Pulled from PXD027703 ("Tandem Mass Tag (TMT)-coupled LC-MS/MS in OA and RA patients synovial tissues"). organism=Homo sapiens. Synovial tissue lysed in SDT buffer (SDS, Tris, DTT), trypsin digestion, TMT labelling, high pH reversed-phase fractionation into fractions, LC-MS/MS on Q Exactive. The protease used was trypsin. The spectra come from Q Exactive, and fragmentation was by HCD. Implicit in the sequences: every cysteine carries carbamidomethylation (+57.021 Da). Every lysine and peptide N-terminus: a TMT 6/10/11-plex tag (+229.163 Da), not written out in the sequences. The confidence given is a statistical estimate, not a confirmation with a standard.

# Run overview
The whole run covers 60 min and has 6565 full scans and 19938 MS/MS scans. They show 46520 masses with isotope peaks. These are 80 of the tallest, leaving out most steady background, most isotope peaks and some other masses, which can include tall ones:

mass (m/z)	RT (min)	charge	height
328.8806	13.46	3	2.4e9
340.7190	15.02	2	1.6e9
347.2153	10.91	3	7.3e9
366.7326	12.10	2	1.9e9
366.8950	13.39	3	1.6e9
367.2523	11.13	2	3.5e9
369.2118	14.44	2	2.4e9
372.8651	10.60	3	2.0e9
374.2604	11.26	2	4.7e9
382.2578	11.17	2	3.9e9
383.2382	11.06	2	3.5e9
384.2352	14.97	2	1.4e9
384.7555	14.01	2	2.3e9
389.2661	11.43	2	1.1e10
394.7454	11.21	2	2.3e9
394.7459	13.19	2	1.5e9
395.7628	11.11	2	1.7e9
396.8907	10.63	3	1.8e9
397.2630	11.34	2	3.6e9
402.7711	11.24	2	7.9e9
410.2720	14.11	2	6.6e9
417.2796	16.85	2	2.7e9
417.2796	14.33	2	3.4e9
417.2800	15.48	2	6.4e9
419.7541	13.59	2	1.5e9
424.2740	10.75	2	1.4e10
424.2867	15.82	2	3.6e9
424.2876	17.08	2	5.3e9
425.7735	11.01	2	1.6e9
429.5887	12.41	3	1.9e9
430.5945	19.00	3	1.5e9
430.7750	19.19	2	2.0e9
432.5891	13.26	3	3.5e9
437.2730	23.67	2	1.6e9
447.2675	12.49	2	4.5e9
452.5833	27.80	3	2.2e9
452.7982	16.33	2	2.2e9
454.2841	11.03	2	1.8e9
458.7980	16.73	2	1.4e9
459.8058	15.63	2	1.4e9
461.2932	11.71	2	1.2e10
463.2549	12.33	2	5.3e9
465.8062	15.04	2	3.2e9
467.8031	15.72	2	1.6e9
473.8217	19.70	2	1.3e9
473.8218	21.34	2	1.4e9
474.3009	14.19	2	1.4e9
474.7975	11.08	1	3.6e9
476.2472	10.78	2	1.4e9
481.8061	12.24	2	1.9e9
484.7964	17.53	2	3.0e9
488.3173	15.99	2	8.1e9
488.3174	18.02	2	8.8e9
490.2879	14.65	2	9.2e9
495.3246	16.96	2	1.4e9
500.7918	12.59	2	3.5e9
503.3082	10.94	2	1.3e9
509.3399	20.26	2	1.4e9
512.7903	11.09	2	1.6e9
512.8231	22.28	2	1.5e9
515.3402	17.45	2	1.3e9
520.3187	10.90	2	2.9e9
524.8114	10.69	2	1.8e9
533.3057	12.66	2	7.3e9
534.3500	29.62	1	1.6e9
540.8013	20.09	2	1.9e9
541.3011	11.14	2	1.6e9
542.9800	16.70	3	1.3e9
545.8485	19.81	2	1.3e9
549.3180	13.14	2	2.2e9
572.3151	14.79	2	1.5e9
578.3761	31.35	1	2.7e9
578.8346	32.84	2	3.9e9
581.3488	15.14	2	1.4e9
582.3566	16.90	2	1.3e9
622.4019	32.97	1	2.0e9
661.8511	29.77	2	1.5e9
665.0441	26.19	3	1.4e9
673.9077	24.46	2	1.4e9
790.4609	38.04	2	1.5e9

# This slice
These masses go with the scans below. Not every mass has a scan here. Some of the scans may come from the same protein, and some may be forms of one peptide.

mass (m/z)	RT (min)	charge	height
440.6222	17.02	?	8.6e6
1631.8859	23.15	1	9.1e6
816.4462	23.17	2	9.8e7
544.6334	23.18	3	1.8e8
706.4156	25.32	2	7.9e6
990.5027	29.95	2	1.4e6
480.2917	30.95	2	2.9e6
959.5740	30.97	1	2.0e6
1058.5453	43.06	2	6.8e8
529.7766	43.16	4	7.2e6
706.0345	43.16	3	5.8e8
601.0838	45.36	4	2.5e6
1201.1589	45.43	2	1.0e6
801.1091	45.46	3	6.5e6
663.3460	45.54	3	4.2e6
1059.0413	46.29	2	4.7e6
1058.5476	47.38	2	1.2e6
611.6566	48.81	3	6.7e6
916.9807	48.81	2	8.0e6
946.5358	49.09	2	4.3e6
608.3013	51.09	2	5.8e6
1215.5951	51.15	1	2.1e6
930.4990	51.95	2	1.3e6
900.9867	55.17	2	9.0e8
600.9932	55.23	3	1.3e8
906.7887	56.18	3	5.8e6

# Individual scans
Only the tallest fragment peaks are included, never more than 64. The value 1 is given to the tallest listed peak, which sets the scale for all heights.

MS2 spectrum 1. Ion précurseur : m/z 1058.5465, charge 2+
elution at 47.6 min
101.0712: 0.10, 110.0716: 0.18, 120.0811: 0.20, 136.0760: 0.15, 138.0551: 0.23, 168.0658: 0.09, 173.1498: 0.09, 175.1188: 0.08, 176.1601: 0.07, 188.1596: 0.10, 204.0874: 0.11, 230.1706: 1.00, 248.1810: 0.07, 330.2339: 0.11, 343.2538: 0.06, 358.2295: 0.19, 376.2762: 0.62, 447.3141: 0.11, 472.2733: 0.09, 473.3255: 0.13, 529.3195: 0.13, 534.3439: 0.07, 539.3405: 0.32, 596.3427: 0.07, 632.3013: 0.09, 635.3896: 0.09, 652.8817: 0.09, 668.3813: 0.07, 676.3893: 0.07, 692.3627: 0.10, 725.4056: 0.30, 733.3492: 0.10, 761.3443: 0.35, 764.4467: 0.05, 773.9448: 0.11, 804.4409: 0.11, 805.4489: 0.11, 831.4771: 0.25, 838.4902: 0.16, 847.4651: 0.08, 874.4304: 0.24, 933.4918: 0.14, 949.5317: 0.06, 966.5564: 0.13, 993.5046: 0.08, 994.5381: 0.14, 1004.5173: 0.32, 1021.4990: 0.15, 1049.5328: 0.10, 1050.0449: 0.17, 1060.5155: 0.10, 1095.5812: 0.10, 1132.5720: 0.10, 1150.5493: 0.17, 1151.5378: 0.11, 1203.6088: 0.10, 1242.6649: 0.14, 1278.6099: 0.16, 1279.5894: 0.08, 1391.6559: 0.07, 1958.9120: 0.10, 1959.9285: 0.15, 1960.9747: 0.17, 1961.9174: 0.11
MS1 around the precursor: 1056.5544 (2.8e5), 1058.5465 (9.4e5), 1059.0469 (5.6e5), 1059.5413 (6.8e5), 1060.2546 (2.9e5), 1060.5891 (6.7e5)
Peptide call: QNCELFEQLGEYK, 99%
From: Albumin (ALB, P02768)
What each peak is:
cleaved tag	230.17
y1+	376.28
b4+	761.34
y2+	539.34
y4+	725.41
b5+	874.43
imm F	120.08
b1+	358.23
b7+	1150.55
parent-NH3++	1050.04
y5+	838.49
b8+	1278.61
b6+	1021.50
imm Y	136.08
y8+	1242.66
y6+	966.56
a1+	330.23
y7+	1095.58
a4+	733.35
parent-H2O++	1049.53
imm Q	101.07
b2+	472.27
b3+	632.30
a6+	993.50
y3+	668.38
y6-NH3+	949.53

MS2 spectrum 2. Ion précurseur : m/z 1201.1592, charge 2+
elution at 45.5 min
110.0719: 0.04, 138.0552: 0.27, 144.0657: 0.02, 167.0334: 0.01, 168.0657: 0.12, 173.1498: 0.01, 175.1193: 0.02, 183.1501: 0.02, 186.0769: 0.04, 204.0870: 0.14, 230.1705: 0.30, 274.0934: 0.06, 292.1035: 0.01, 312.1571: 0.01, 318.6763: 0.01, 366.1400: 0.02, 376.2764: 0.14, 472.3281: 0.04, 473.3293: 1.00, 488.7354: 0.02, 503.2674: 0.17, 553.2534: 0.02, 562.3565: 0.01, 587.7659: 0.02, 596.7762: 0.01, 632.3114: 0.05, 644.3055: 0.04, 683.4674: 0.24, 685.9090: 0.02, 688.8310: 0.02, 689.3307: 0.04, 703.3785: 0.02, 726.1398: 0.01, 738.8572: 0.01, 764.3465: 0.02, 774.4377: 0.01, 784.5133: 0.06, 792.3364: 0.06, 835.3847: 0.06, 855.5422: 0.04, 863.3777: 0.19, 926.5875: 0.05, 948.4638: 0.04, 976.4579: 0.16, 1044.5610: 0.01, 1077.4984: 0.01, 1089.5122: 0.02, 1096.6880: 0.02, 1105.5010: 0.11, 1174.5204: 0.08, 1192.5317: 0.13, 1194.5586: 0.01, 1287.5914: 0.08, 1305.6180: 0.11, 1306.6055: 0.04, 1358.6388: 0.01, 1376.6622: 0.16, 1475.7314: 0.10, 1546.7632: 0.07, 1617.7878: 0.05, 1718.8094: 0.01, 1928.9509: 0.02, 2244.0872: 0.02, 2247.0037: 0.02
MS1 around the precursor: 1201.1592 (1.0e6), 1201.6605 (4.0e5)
Peptide call: GTDECAIESIAVAATPIPK, 99%
From: Dipeptidyl peptidase 1 (CTSC, P53634)
What each peak is:
y2+	473.33
cleaved tag	230.17
y4+	683.47
b6+	863.38
b3+	503.27
b7+	976.46
b11+	1376.66
y1+	376.28
b9+	1192.53
b10+	1305.62
b8+	1105.50
b12+	1475.73
b9-H2O+	1174.52
b10-H2O+	1287.59
b13+	1546.76
b5+	792.34
y5+	784.51
a6+	835.38
y7+	926.59
b4+	632.31
b14+	1617.79
y6+	855.54
a7+	948.46
y9+	1096.69
a5+	764.35
b17+	1928.95
b11-H2O+	1358.64

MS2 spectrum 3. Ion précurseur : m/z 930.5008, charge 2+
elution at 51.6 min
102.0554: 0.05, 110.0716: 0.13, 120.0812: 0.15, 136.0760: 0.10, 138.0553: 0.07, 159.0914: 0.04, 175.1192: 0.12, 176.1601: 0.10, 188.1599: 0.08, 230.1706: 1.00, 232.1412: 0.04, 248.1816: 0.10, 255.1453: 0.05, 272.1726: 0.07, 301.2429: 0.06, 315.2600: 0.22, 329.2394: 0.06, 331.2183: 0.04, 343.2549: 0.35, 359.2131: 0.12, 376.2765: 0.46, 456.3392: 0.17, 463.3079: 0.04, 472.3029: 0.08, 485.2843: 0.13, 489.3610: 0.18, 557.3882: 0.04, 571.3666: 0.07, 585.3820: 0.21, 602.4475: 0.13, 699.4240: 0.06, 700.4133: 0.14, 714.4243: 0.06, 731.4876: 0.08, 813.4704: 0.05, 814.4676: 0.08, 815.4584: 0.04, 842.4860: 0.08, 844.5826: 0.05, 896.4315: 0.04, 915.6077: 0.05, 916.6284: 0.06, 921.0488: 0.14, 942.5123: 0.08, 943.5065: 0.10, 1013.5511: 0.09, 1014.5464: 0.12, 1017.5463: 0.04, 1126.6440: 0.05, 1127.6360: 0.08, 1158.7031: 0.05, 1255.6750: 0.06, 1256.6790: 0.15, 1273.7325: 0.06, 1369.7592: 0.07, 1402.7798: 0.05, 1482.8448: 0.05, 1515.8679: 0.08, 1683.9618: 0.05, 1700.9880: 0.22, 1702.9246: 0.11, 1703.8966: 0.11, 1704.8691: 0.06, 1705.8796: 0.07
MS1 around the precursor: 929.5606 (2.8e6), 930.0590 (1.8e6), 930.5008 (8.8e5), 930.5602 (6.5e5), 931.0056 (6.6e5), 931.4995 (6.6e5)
Peptide call: ELLEQISAFDNVPR, 90%
From: Cell growth-regulating nucleolar protein (LYAR, Q9NX58)
What each peak is:
cleaved tag	230.17
b3+	585.38
imm F	120.08
y4+	485.28
y1+	175.12
b1+	359.21
b2+	472.30
b5+	842.49
y2+	272.17
b4+	714.42
y2-NH3+	255.15
imm E	102.06
a3+	557.39
a1+	331.22

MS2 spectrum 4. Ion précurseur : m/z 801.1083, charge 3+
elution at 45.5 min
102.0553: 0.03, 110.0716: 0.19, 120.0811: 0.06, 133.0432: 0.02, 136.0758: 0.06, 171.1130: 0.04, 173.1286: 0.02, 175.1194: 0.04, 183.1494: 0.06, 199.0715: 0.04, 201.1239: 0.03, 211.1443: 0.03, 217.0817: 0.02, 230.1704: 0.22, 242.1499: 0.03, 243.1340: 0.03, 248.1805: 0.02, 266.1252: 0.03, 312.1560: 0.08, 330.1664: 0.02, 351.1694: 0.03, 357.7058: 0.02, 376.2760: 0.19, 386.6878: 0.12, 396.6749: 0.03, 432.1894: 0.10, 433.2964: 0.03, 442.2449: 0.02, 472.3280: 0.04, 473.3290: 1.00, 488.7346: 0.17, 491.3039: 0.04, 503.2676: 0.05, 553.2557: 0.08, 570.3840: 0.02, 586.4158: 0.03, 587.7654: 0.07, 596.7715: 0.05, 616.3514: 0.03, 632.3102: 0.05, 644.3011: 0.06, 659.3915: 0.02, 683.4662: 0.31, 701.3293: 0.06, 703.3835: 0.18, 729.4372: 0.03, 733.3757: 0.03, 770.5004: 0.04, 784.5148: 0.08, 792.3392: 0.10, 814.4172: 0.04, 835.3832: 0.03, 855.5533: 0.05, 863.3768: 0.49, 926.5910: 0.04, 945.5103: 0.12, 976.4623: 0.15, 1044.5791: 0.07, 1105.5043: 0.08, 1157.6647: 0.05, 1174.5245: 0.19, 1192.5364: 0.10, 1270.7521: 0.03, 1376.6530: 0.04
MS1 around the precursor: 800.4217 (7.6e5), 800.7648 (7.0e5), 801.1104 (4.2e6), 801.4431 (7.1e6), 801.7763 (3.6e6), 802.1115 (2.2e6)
The same neutral mass as scan 2, at another charge and at about the same time. The peaks in common include that scan's b9+, b11+, y1+, y2+, y4+, y5+, y6+ and y7+.
Peptide call: GTDECAIESIAVAATPIPK, 99%
From: Dipeptidyl peptidase 1 (CTSC, P53634)
What each peak is:
y2+	473.33
b6+	863.38
y4+	683.47
cleaved tag	230.17
y1+	376.28
b9-H2O+	1174.52
b7+	976.46
b9+	1192.54
b5+	792.34
IES-H2O internal	312.16
b8+	1105.50
y5+	784.51
PI-CO internal	183.15
y6+	855.55
b3+	503.27
b4+	632.31
b11+	1376.65
y7+	926.59
TD-H2O internal	199.07
AV internal	171.11
y3+	586.42
imm E	102.06
IE internal	243.13
a6+	835.38
PI internal	211.14
SI internal	201.12
AVA internal	242.15
IES internal	330.17
TD internal	217.08
SI-CO internal	173.13
imm C(cam)	133.04

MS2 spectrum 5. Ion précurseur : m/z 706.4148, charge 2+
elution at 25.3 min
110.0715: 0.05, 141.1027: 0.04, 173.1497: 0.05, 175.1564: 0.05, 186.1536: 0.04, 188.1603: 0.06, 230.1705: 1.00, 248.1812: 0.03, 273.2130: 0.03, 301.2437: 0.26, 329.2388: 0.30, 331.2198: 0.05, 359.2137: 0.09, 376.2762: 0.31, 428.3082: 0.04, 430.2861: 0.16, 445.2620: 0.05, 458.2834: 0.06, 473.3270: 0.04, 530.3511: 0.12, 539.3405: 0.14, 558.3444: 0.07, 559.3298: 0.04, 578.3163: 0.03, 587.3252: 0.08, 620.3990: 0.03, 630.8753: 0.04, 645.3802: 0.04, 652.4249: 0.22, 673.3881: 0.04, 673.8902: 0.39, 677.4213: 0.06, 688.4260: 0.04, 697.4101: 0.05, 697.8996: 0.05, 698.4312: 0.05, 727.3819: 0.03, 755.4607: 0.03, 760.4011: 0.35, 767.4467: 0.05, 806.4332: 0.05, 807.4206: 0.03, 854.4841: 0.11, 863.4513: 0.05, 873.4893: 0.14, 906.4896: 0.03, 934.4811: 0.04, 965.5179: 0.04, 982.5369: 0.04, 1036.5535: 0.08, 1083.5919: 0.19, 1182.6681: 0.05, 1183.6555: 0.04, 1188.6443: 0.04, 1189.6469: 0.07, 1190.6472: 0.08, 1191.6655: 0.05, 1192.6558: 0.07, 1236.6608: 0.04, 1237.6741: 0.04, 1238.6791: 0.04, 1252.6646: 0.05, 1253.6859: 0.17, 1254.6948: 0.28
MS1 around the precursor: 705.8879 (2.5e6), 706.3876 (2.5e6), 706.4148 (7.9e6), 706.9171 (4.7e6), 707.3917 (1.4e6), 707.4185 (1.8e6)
Peptide call: VTQSDLYK, 99%
From: Tumor protein D54 (TPD52L2, O43399)
What each peak is:
cleaved tag	230.17
b5+	760.40
y1+	376.28
b1+	329.24
a1+	301.24
y3+	652.42
y7+	1083.59
b2+	430.29
b6+	873.49
y2+	539.34
a3+	530.35
y5+	854.48
b7+	1036.55
b3+	558.34
y4+	767.45
parent-NH3++	697.90
parent-H2O++	697.41
y6+	982.54
b4+	645.38
y6-NH3+	965.52

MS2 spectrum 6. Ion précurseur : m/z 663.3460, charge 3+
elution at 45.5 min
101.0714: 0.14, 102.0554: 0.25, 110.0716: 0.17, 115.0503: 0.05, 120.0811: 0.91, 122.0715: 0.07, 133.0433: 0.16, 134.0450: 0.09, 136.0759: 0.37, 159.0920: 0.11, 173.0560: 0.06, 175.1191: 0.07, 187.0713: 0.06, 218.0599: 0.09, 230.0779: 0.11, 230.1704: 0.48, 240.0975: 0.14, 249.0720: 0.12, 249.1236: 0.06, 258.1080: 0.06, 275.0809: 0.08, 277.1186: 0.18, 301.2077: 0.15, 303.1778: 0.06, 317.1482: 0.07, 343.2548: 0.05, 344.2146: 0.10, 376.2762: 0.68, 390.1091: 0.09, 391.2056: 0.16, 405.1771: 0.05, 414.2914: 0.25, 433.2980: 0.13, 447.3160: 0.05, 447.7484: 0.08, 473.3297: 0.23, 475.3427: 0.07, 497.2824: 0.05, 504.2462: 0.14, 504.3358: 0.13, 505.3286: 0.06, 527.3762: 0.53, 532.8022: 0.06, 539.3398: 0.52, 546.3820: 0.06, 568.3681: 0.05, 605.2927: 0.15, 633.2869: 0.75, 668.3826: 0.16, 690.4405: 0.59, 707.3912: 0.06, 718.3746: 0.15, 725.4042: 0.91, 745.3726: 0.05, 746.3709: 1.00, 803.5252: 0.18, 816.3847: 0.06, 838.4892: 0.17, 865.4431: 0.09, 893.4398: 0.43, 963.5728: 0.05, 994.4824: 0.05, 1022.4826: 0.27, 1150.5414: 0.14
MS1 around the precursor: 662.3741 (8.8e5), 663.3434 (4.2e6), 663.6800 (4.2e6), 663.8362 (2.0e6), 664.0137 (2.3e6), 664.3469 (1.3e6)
Relative to scan 1, this peptide measures about 128.06 Da lighter. Shared peaks include scan 1's y1+, y2+, y3+, y4+ and y5+. Moved by the same mass: that scan's b2+ to 344.21 (b1+ here), b3+ to 504.25 (b2+ here), b4+ to 633.29 (b3+ here), b5+ to 746.37 (b4+ here), b6+ to 893.44 (b5+ here).
Peptide call: NCELFEQLGEYK, 99%
From: Albumin (ALB, P02768)
What each peak is:
b4+	746.37
imm F	120.08
y4+	725.40
b3+	633.29
y1+	376.28
y2+	539.34
cleaved tag	230.17
b5+	893.44
imm Y	136.08
b6+	1022.48
imm E	102.06
FE internal	277.12
y5+	838.49
y3+	668.38
imm C(cam)	133.04
a4+	718.37
a3+	605.29
b7+	1150.54
b2+	504.25
EQ-H2O internal	240.10
imm Q	101.07
b1+	344.21
a5+	865.44
y4-H2O+	707.39
EQ internal	258.11
FE-CO internal	249.12
GE internal	187.07
FEQ internal	405.18
a6+	994.48

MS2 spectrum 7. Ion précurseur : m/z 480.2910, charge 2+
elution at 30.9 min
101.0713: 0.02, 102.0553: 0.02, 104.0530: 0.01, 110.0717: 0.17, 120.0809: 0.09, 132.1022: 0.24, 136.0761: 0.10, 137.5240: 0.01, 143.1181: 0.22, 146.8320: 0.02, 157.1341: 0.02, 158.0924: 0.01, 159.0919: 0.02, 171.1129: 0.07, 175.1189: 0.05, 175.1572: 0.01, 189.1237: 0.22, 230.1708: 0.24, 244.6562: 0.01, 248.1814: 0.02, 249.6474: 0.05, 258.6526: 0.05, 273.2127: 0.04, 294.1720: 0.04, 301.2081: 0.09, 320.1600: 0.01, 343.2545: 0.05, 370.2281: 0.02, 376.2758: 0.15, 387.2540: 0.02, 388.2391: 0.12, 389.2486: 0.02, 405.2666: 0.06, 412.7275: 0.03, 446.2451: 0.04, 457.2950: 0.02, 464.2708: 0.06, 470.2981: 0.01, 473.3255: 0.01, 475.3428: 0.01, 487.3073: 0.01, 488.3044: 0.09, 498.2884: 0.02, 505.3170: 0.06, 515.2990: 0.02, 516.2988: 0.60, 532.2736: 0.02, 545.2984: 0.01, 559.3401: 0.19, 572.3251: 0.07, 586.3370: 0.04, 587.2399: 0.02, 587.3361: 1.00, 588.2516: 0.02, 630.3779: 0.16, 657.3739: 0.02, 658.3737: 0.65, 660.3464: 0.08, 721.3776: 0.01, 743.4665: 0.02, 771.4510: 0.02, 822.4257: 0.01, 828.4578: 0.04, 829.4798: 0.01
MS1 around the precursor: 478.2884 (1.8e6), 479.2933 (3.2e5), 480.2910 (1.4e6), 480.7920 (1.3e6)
Peptide call: ASQAALGL, 99%
From: Albumin (ALB, P02768)
What each peak is:
b4+	587.34
b5+	658.37
b3+	516.30
y1+	132.10
cleaved tag	230.17
y2+	189.12
a4+	559.34
a5+	630.38
b2+	388.24
a3+	488.30
b1+	301.21
y2-H2O+	171.11
a1+	273.21
b3-H2O+	498.29
b6+	771.45
imm Q	101.07
a6+	743.47
b2-H2O+	370.23

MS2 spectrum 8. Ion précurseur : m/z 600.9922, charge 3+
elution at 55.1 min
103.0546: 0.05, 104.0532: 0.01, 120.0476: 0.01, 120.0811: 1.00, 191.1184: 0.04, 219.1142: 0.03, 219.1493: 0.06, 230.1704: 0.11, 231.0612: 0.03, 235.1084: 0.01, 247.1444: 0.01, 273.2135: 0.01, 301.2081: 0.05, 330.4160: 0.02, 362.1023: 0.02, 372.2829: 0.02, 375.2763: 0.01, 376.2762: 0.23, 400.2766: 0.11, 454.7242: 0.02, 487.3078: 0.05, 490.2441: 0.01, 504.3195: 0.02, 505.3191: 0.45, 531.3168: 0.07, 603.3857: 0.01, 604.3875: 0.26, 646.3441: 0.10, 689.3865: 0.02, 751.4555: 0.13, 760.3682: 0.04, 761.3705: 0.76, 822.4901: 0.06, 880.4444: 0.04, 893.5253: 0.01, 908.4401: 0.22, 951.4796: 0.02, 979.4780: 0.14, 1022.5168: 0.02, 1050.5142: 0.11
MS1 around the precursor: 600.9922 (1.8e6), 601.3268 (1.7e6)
Peptide call: AVMDDFAAFVEK, 99%
From: Albumin (ALB, P02768)
What each peak is:
imm F	120.08
b5+	761.37
y2+	505.32
y3+	604.39
y1+	376.28
b6+	908.44
b7+	979.48
y4+	751.46
b2+	400.28
b8+	1050.51
cleaved tag	230.17
b4+	646.34
b3+	531.32
FV-CO internal	219.15
y5+	822.49
b1+	301.21
y2-H2O+	487.31
FA-CO internal	191.12
a6+	880.44
FA internal	219.11
DD internal	231.06
a7+	951.48
MDD internal	362.10
a8+	1022.52
a2+	372.28
a1+	273.21
imm M	104.05
FV internal	247.14
y6+	893.53

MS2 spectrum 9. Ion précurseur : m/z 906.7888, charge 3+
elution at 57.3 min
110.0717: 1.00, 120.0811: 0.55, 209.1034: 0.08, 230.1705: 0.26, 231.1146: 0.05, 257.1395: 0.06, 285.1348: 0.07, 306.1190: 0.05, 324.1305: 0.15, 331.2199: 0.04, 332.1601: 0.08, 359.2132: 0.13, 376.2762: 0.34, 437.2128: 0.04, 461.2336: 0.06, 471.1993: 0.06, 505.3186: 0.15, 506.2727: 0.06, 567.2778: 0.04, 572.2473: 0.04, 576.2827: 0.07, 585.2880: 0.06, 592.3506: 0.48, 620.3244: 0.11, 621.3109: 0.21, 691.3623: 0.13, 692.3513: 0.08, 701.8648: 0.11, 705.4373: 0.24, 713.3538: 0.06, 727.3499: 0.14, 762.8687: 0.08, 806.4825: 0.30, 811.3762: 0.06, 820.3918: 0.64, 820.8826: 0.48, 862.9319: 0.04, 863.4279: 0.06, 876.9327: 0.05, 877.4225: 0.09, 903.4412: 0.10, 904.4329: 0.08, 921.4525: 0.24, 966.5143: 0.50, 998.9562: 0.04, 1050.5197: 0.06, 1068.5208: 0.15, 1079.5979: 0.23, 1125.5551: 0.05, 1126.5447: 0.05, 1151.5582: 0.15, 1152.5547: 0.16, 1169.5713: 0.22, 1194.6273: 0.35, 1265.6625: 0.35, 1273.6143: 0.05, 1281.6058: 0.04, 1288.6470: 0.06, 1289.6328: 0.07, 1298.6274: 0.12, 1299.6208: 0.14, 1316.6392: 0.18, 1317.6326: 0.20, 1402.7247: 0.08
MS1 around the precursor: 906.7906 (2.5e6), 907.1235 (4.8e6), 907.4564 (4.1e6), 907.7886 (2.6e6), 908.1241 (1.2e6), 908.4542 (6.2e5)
Peptide call: EFNAETFTFHADICTLSEK, 99%
From: Albumin (ALB, P02768)
What each peak is:
imm H	110.07
imm F	120.08
y6+	966.51
y3+	592.35
y9+	1265.66
y8+	1194.63
y1+	376.28
y5+	806.48
cleaved tag	230.17
y4+	705.44
b6+	921.45
y7+	1079.60
b8+	1169.57
b9+ isotope	1317.63
b9+	1316.64
b8-H2O+ isotope	1152.55
b8-H2O+	1151.56
y2+	505.32
HAD internal	324.13
b7+	1068.52
b10++	727.35
b9-NH3+	1299.62
b1+	359.21
b4+	691.36
b9-H2O+	1298.63
b3+	620.32
y10++	701.86
b6-H2O+	903.44
b6-NH3+	904.43
HA internal	209.10
y10+	1402.72
b11++	762.87
FH internal	285.13
a9+	1288.65
b7-H2O+	1050.52
b12-H2O++	811.38
FH-CO internal	257.14
FHAD internal	471.20
b13++	876.93
a1+	331.22
b15-NH3++	998.96
HADI internal	437.21

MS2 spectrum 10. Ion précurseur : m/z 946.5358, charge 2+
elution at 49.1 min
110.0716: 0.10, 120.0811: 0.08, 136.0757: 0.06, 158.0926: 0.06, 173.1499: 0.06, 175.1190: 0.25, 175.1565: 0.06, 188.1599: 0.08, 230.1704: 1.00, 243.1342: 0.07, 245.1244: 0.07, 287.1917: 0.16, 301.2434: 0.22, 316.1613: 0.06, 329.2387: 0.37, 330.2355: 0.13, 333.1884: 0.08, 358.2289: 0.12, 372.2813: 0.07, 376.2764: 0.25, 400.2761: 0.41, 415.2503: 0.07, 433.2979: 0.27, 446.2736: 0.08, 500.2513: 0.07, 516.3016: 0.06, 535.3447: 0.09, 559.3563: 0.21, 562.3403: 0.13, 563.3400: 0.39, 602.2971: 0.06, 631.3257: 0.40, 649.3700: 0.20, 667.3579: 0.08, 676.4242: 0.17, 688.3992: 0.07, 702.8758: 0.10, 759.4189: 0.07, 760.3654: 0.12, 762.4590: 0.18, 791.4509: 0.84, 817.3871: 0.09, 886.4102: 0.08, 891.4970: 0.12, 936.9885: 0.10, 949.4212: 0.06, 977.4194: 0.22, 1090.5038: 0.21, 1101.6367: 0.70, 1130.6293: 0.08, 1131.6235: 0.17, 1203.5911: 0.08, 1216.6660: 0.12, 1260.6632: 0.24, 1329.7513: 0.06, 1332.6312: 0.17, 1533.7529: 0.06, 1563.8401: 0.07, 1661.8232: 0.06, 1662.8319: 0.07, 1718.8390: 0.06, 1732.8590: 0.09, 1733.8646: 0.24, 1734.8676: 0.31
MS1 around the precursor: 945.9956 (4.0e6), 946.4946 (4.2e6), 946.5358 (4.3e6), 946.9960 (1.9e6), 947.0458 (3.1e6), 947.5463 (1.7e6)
Peptide call: VAYLDPLELSEGK, 90%
From: Basal cell adhesion molecule (BCAM, P50895)
What each peak is:
cleaved tag	230.17
b5+	791.45
y8+	1101.64
b2+	400.28
b3+	563.34
b1+	329.24
y2+	433.30
y1+	376.28
a1+	301.24
y4+	649.37
y5+	762.46
b4+	676.42
y3+	562.34
y9+	1216.67
y6+	891.50
a3+	535.34
b8+	1130.63
a2+	372.28
LE internal	243.13
y12+	1563.84
imm Y	136.08
y10+	1329.75
Likely also present: GAGTDEGCLIEILASR (2+), giving y1+ 175.12, y3+ 333.19, b2+ 358.23, b3+ 415.25, y4+ 446.27, b4+ 516.30, y5+ 559.36, b5+ 631.33, y6+ 688.40, b6+ 760.37, b7+ 817.39, b8+ 977.42, b9+ 1090.50, y10+ 1131.62, b10+ 1203.59, y11+ 1260.66, b11+ 1332.63, y14+ 1533.75

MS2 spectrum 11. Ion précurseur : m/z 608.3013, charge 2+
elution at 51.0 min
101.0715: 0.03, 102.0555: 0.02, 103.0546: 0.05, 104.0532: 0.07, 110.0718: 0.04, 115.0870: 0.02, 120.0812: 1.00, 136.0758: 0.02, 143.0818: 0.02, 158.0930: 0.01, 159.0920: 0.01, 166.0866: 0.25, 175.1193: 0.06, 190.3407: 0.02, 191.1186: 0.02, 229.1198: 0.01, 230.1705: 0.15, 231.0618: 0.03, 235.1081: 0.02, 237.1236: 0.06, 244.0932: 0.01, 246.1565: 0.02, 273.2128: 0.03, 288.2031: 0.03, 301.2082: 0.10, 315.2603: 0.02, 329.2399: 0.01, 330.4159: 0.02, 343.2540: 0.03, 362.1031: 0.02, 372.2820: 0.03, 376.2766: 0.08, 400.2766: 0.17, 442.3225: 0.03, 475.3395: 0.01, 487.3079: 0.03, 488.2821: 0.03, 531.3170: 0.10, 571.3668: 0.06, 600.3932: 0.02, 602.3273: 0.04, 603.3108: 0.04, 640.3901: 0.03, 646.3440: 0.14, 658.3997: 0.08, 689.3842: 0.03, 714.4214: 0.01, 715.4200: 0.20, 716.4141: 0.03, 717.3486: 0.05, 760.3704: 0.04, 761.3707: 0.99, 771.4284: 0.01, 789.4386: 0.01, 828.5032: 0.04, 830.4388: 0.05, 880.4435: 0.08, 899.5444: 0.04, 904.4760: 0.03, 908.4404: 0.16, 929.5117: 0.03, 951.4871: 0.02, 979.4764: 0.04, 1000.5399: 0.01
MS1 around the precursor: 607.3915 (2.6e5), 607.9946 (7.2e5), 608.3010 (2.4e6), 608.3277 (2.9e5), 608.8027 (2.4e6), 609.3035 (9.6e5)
Against scan 8, the neutral mass is about 585.37 Da lighter. The peaks in common include that scan's b1+, b2+, b3+, b4+, b5+, b6+ and b7+. Moved by the same mass: that scan's y4+ to 166.09 (y1+ here), y5+ to 237.12 (y2+ here).
Peptide call: AVMDDFAAF, 99%
From: Albumin (ALB, P02768)
What each peak is:
imm F	120.08
b5+	761.37
y1+	166.09
b2+	400.28
b6+	908.44
cleaved tag	230.17
b4+	646.34
b3+	531.32
b1+	301.21
a6+	880.44
imm M	104.05
y2+	237.12
b7+	979.48
DD internal	231.06
a1+	273.21
a2+	372.28
AA-CO internal	115.09
AA internal	143.08
a7+	951.49
MDD internal	362.10

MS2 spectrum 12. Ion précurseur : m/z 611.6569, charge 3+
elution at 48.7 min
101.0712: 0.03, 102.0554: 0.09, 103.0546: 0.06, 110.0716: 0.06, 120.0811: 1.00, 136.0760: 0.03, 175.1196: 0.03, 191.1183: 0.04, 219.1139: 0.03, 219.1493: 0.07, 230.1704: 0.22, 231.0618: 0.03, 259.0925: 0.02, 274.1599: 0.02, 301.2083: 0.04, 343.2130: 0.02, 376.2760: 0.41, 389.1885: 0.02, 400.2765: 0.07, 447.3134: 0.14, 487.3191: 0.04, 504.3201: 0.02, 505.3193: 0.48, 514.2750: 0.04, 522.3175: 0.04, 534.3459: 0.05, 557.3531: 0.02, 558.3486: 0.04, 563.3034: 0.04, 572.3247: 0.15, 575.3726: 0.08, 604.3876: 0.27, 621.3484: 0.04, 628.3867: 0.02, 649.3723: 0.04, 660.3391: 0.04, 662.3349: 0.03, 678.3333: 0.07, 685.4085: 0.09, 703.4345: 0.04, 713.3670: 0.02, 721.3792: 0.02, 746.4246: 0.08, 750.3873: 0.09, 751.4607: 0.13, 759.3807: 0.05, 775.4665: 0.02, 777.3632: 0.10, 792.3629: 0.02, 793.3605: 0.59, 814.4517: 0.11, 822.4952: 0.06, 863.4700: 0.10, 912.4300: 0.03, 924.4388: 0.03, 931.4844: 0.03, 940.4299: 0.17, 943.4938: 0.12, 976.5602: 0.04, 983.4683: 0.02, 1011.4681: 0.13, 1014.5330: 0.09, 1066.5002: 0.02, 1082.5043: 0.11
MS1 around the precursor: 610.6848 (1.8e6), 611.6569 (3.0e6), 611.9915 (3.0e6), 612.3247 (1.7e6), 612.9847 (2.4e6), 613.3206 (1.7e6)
Relative to scan 8, this peptide measures about 31.99 Da heavier. Recurring here: that scan's b1+, b2+, y1+, y2+, y3+, y4+ and y5+. Moved by the same mass: scan 8's b3+ to 563.30, b4+ to 678.33, b5+ to 793.36, b6+ to 940.43, b7+ to 1011.47.
Peptide call: AVM(+31.99)DDFAAFVEK, 90%
From: Albumin (ALB, P02768)
What each peak is:
imm F	120.08
b5+	793.36
y2+	505.32
y1+	376.28
y3+	604.39
cleaved tag	230.17
b6+	940.43
b7+	1011.47
y4+	751.46
b8+	1082.50
imm E	102.06
b2+	400.28
b4+	678.33
y5+	822.50
FA-CO internal	191.12
b3+	563.30
b1+	301.21
FA internal	219.11
a6+	912.43
DD internal	231.06
a7+	983.47

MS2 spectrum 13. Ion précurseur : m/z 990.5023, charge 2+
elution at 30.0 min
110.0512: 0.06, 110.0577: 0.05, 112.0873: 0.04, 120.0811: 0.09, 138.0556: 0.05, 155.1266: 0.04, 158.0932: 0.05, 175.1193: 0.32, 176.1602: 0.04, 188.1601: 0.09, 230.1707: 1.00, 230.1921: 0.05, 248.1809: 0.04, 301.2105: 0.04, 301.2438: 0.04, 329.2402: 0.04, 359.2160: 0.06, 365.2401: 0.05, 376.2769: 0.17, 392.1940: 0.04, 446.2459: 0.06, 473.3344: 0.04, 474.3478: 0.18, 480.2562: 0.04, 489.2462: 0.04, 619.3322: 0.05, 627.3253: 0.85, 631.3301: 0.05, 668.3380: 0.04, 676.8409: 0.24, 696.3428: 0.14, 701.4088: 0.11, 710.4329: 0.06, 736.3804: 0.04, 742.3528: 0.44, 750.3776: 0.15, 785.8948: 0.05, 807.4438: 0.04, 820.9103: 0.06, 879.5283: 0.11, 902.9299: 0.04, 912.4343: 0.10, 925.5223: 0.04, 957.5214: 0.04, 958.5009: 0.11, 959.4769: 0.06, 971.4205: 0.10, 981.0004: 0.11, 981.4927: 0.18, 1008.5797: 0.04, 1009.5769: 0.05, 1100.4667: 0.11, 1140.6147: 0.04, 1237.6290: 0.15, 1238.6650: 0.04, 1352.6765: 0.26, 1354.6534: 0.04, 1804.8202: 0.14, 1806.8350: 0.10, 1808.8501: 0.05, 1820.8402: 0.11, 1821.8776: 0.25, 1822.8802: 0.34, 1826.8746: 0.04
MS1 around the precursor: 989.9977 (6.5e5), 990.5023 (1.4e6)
Peptide call: YKEENDDFASFR selected as M+1, 99%
From: Histidine-rich glycoprotein (HRG, P04196)
What each peak is:
cleaved tag	230.17
y5+	627.33
y6+	742.35
y1+	175.12
b7+	1352.68
b7++	676.84
parent-NH3++	981.49
b8++	750.38
y9+	1100.47
parent-H2O++	981.00
b3+	879.53
y8+	971.42
imm F	120.08
b9++	785.89
b6++	619.33
y1-NH3+	158.09
b4+ isotope	1009.58
a1+	365.24
y3-NH3+	392.19
b4+	1008.58
imm R-NH3	112.09
y4+	480.26

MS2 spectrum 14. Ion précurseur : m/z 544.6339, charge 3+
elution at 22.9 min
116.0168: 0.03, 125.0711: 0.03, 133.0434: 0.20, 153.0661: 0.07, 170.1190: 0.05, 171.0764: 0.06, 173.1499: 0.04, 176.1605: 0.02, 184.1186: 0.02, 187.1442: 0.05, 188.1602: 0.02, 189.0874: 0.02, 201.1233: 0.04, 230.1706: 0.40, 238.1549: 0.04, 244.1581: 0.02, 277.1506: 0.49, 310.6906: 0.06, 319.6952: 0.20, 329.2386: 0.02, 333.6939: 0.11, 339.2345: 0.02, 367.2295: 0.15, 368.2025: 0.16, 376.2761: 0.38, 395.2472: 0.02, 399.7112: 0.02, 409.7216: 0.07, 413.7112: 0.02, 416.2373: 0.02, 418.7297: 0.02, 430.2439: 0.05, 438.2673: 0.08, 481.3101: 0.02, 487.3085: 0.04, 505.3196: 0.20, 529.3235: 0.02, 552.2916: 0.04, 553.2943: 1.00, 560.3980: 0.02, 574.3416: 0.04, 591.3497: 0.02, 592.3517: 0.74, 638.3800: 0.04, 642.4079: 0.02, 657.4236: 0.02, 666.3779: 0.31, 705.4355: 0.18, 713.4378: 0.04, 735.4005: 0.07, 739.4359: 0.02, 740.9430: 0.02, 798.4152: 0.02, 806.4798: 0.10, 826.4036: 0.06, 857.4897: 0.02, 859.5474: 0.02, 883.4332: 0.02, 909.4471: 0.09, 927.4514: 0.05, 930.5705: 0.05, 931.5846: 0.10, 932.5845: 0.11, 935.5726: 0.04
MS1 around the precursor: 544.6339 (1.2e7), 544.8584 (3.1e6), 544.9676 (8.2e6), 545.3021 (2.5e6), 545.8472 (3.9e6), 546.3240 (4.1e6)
Against scan 9, the neutral mass is about 1086.46 Da lighter. Recurring here: scan 9's y1+, y2+, y3+, y4+ and y5+. Shifted by that mass, divided by the ion's charge: that scan's b10++ to 184.12 (b1++ here), b13++ to 333.69 (b4++ here).
Peptide call: HADICTLSEK, 99%
From: Albumin (ALB, P02768)
What each peak is:
b3+	553.29
y3+	592.35
b3++	277.15
cleaved tag	230.17
y1+	376.28
b4+	666.38
imm C(cam)	133.04
y2+	505.32
y4+	705.44
b1+	367.23
b4++	333.69
y5+	806.48
b6-H2O+	909.45
b2+	438.27
b5+	826.40
b6+	927.45
y2-H2O+	487.31
LS internal	201.12
y3-H2O+	574.34
a4+	638.38
b1++	184.12
a5+	798.42
a1+	339.23
b5++	413.71
y2-H2O++	244.16

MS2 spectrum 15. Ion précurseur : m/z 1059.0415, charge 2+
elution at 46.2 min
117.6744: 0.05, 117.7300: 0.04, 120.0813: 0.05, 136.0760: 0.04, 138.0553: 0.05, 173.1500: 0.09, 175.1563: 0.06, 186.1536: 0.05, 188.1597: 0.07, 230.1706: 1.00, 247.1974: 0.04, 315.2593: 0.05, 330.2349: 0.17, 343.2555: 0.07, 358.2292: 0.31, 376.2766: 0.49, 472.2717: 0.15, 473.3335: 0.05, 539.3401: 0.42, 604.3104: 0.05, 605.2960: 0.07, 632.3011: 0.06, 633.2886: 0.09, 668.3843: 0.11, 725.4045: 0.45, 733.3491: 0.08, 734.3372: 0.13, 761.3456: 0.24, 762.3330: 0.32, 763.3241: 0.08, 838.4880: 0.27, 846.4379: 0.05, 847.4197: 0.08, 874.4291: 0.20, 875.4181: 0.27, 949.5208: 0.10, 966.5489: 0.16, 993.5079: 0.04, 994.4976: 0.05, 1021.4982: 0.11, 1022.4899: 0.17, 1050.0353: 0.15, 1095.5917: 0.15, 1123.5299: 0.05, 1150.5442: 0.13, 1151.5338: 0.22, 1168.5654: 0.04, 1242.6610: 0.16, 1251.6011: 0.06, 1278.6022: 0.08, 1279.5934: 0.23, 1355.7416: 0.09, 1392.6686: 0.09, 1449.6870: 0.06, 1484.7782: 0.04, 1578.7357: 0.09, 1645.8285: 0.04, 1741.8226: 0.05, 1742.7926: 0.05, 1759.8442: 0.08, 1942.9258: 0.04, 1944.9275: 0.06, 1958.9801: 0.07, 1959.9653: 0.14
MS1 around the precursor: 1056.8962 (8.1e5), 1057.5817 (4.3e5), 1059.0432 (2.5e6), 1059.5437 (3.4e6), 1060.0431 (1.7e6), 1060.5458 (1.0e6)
Peptide call: QN(+0.98)CELFEQLGEYK, 30%
From: Albumin (ALB, P02768), if the peptide is right
What each peak is:
cleaved tag	230.17
y1+	376.28
y4+	725.40
y2+	539.34
b4+	762.33
b1+	358.23
b5+	875.42
y5+	838.49
b8+	1279.59
b7+	1151.53
a1+	330.23
b6+	1022.49
y8+	1242.66
y6+	966.55
parent-H2O++	1050.04
y7+	1095.59
a4+	734.34
y3+	668.38
y6-NH3+	949.52
b9+	1392.67
b11+	1578.74
y9+	1355.74
b3+	633.29
a5+	847.42
y12+	1759.84
a3+	605.30
b10+	1449.69
imm F	120.08
a7+	1123.53
imm Y	136.08
y10+	1484.78

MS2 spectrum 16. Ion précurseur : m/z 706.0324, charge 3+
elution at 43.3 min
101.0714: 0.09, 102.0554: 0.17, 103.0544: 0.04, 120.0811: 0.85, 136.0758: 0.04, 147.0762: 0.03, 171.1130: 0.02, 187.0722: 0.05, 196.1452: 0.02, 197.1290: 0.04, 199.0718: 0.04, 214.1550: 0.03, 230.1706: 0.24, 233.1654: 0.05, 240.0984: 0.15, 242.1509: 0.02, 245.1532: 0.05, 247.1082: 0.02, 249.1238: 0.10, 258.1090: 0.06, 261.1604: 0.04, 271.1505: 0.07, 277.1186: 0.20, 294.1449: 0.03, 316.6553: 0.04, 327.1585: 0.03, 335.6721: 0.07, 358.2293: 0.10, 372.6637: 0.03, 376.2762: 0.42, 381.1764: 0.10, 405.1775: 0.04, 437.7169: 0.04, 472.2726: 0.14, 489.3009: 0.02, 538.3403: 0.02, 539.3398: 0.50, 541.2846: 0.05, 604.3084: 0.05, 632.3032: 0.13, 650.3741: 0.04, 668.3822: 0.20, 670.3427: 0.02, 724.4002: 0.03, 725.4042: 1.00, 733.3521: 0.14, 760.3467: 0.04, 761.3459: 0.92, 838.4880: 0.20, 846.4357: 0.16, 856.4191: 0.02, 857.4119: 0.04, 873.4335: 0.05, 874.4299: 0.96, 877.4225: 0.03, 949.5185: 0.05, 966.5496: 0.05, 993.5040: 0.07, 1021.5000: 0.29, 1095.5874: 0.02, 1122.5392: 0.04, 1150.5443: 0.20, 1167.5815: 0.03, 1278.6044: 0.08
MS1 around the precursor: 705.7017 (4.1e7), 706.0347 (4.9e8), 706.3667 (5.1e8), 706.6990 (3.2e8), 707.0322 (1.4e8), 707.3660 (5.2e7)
Same neutral mass as scan 1, in a different charge state, but 4 min earlier. The peaks in common include that scan's b8+, y1+, y2+, y3+, y4+, y5+, y6+ and y7+.
Peptide call: QNCELFEQLGEYK, 99%
From: Albumin (ALB, P02768)
What each peak is:
y4+	725.40
b5+	874.43
b4+	761.35
imm F	120.08
y2+	539.34
y1+	376.28
b6+	1021.50
cleaved tag	230.17
FE internal	277.12
y3+	668.38
y5+	838.49
b7+	1150.54
imm E	102.06
a5+	846.44
EQ-H2O internal	240.10
a4+	733.35
b2+	472.27
b3+	632.30
b1+	358.23
FE-CO internal	249.12
imm Q	101.07
b8+	1278.60
a6+	993.50
EQ internal	258.11
y6-NH3+	949.52
a3+	604.31
y6+	966.55
LF-CO internal	233.17
GE internal	187.07
FEQ internal	405.18
imm Y	136.08
b5-NH3+	857.41
a7+	1122.54
LF internal	261.16
y3-H2O+	650.37
QL-CO internal	214.16
b5-H2O+	856.42
QL internal	242.15
y7+	1095.59
LG internal	171.11

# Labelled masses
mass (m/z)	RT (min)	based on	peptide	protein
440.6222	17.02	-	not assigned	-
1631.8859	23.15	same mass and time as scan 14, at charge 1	HADICTLSEK	ALB
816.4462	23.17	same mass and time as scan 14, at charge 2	HADICTLSEK	ALB
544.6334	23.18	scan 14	HADICTLSEK	ALB
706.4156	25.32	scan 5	VTQSDLYK	TPD52L2
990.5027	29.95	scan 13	YKEENDDFASFR selected as M+1	HRG
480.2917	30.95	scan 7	ASQAALGL	ALB
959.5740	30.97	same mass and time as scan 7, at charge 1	ASQAALGL	ALB
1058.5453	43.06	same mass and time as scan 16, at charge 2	QNCELFEQLGEYK	ALB
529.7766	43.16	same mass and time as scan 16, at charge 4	QNCELFEQLGEYK	ALB
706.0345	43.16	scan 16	QNCELFEQLGEYK	ALB
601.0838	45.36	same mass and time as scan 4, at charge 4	GTDECAIESIAVAATPIPK	CTSC
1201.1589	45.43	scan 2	GTDECAIESIAVAATPIPK	CTSC
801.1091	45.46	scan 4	GTDECAIESIAVAATPIPK	CTSC
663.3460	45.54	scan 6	NCELFEQLGEYK	ALB
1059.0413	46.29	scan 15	QN(+0.98)CELFEQLGEYK (only a guess)	ALB, if the peptide is right
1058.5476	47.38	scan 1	QNCELFEQLGEYK	ALB
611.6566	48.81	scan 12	AVM(+31.99)DDFAAFVEK	ALB
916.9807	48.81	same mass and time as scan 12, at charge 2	AVM(+31.99)DDFAAFVEK	ALB
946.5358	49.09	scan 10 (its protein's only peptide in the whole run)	VAYLDPLELSEGK	BCAM (rests on one peptide)
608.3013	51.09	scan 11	AVMDDFAAF	ALB
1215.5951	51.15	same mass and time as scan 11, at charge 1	AVMDDFAAF	ALB
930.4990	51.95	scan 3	ELLEQISAFDNVPR	LYAR
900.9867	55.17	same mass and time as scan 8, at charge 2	AVMDDFAAFVEK	ALB
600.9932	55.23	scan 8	AVMDDFAAFVEK	ALB
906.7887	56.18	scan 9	EFNAETFTFHADICTLSEK	ALB

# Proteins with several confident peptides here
- Scans 1, 6, 7, 8, 9, 11, 12, 14 and 16: 7 peptides of Albumin (ALB, P02768). These scans cover residues 414-426, 525-543, 570-581 and 602-609 of its 609 residues. Scan 15 may belong here too.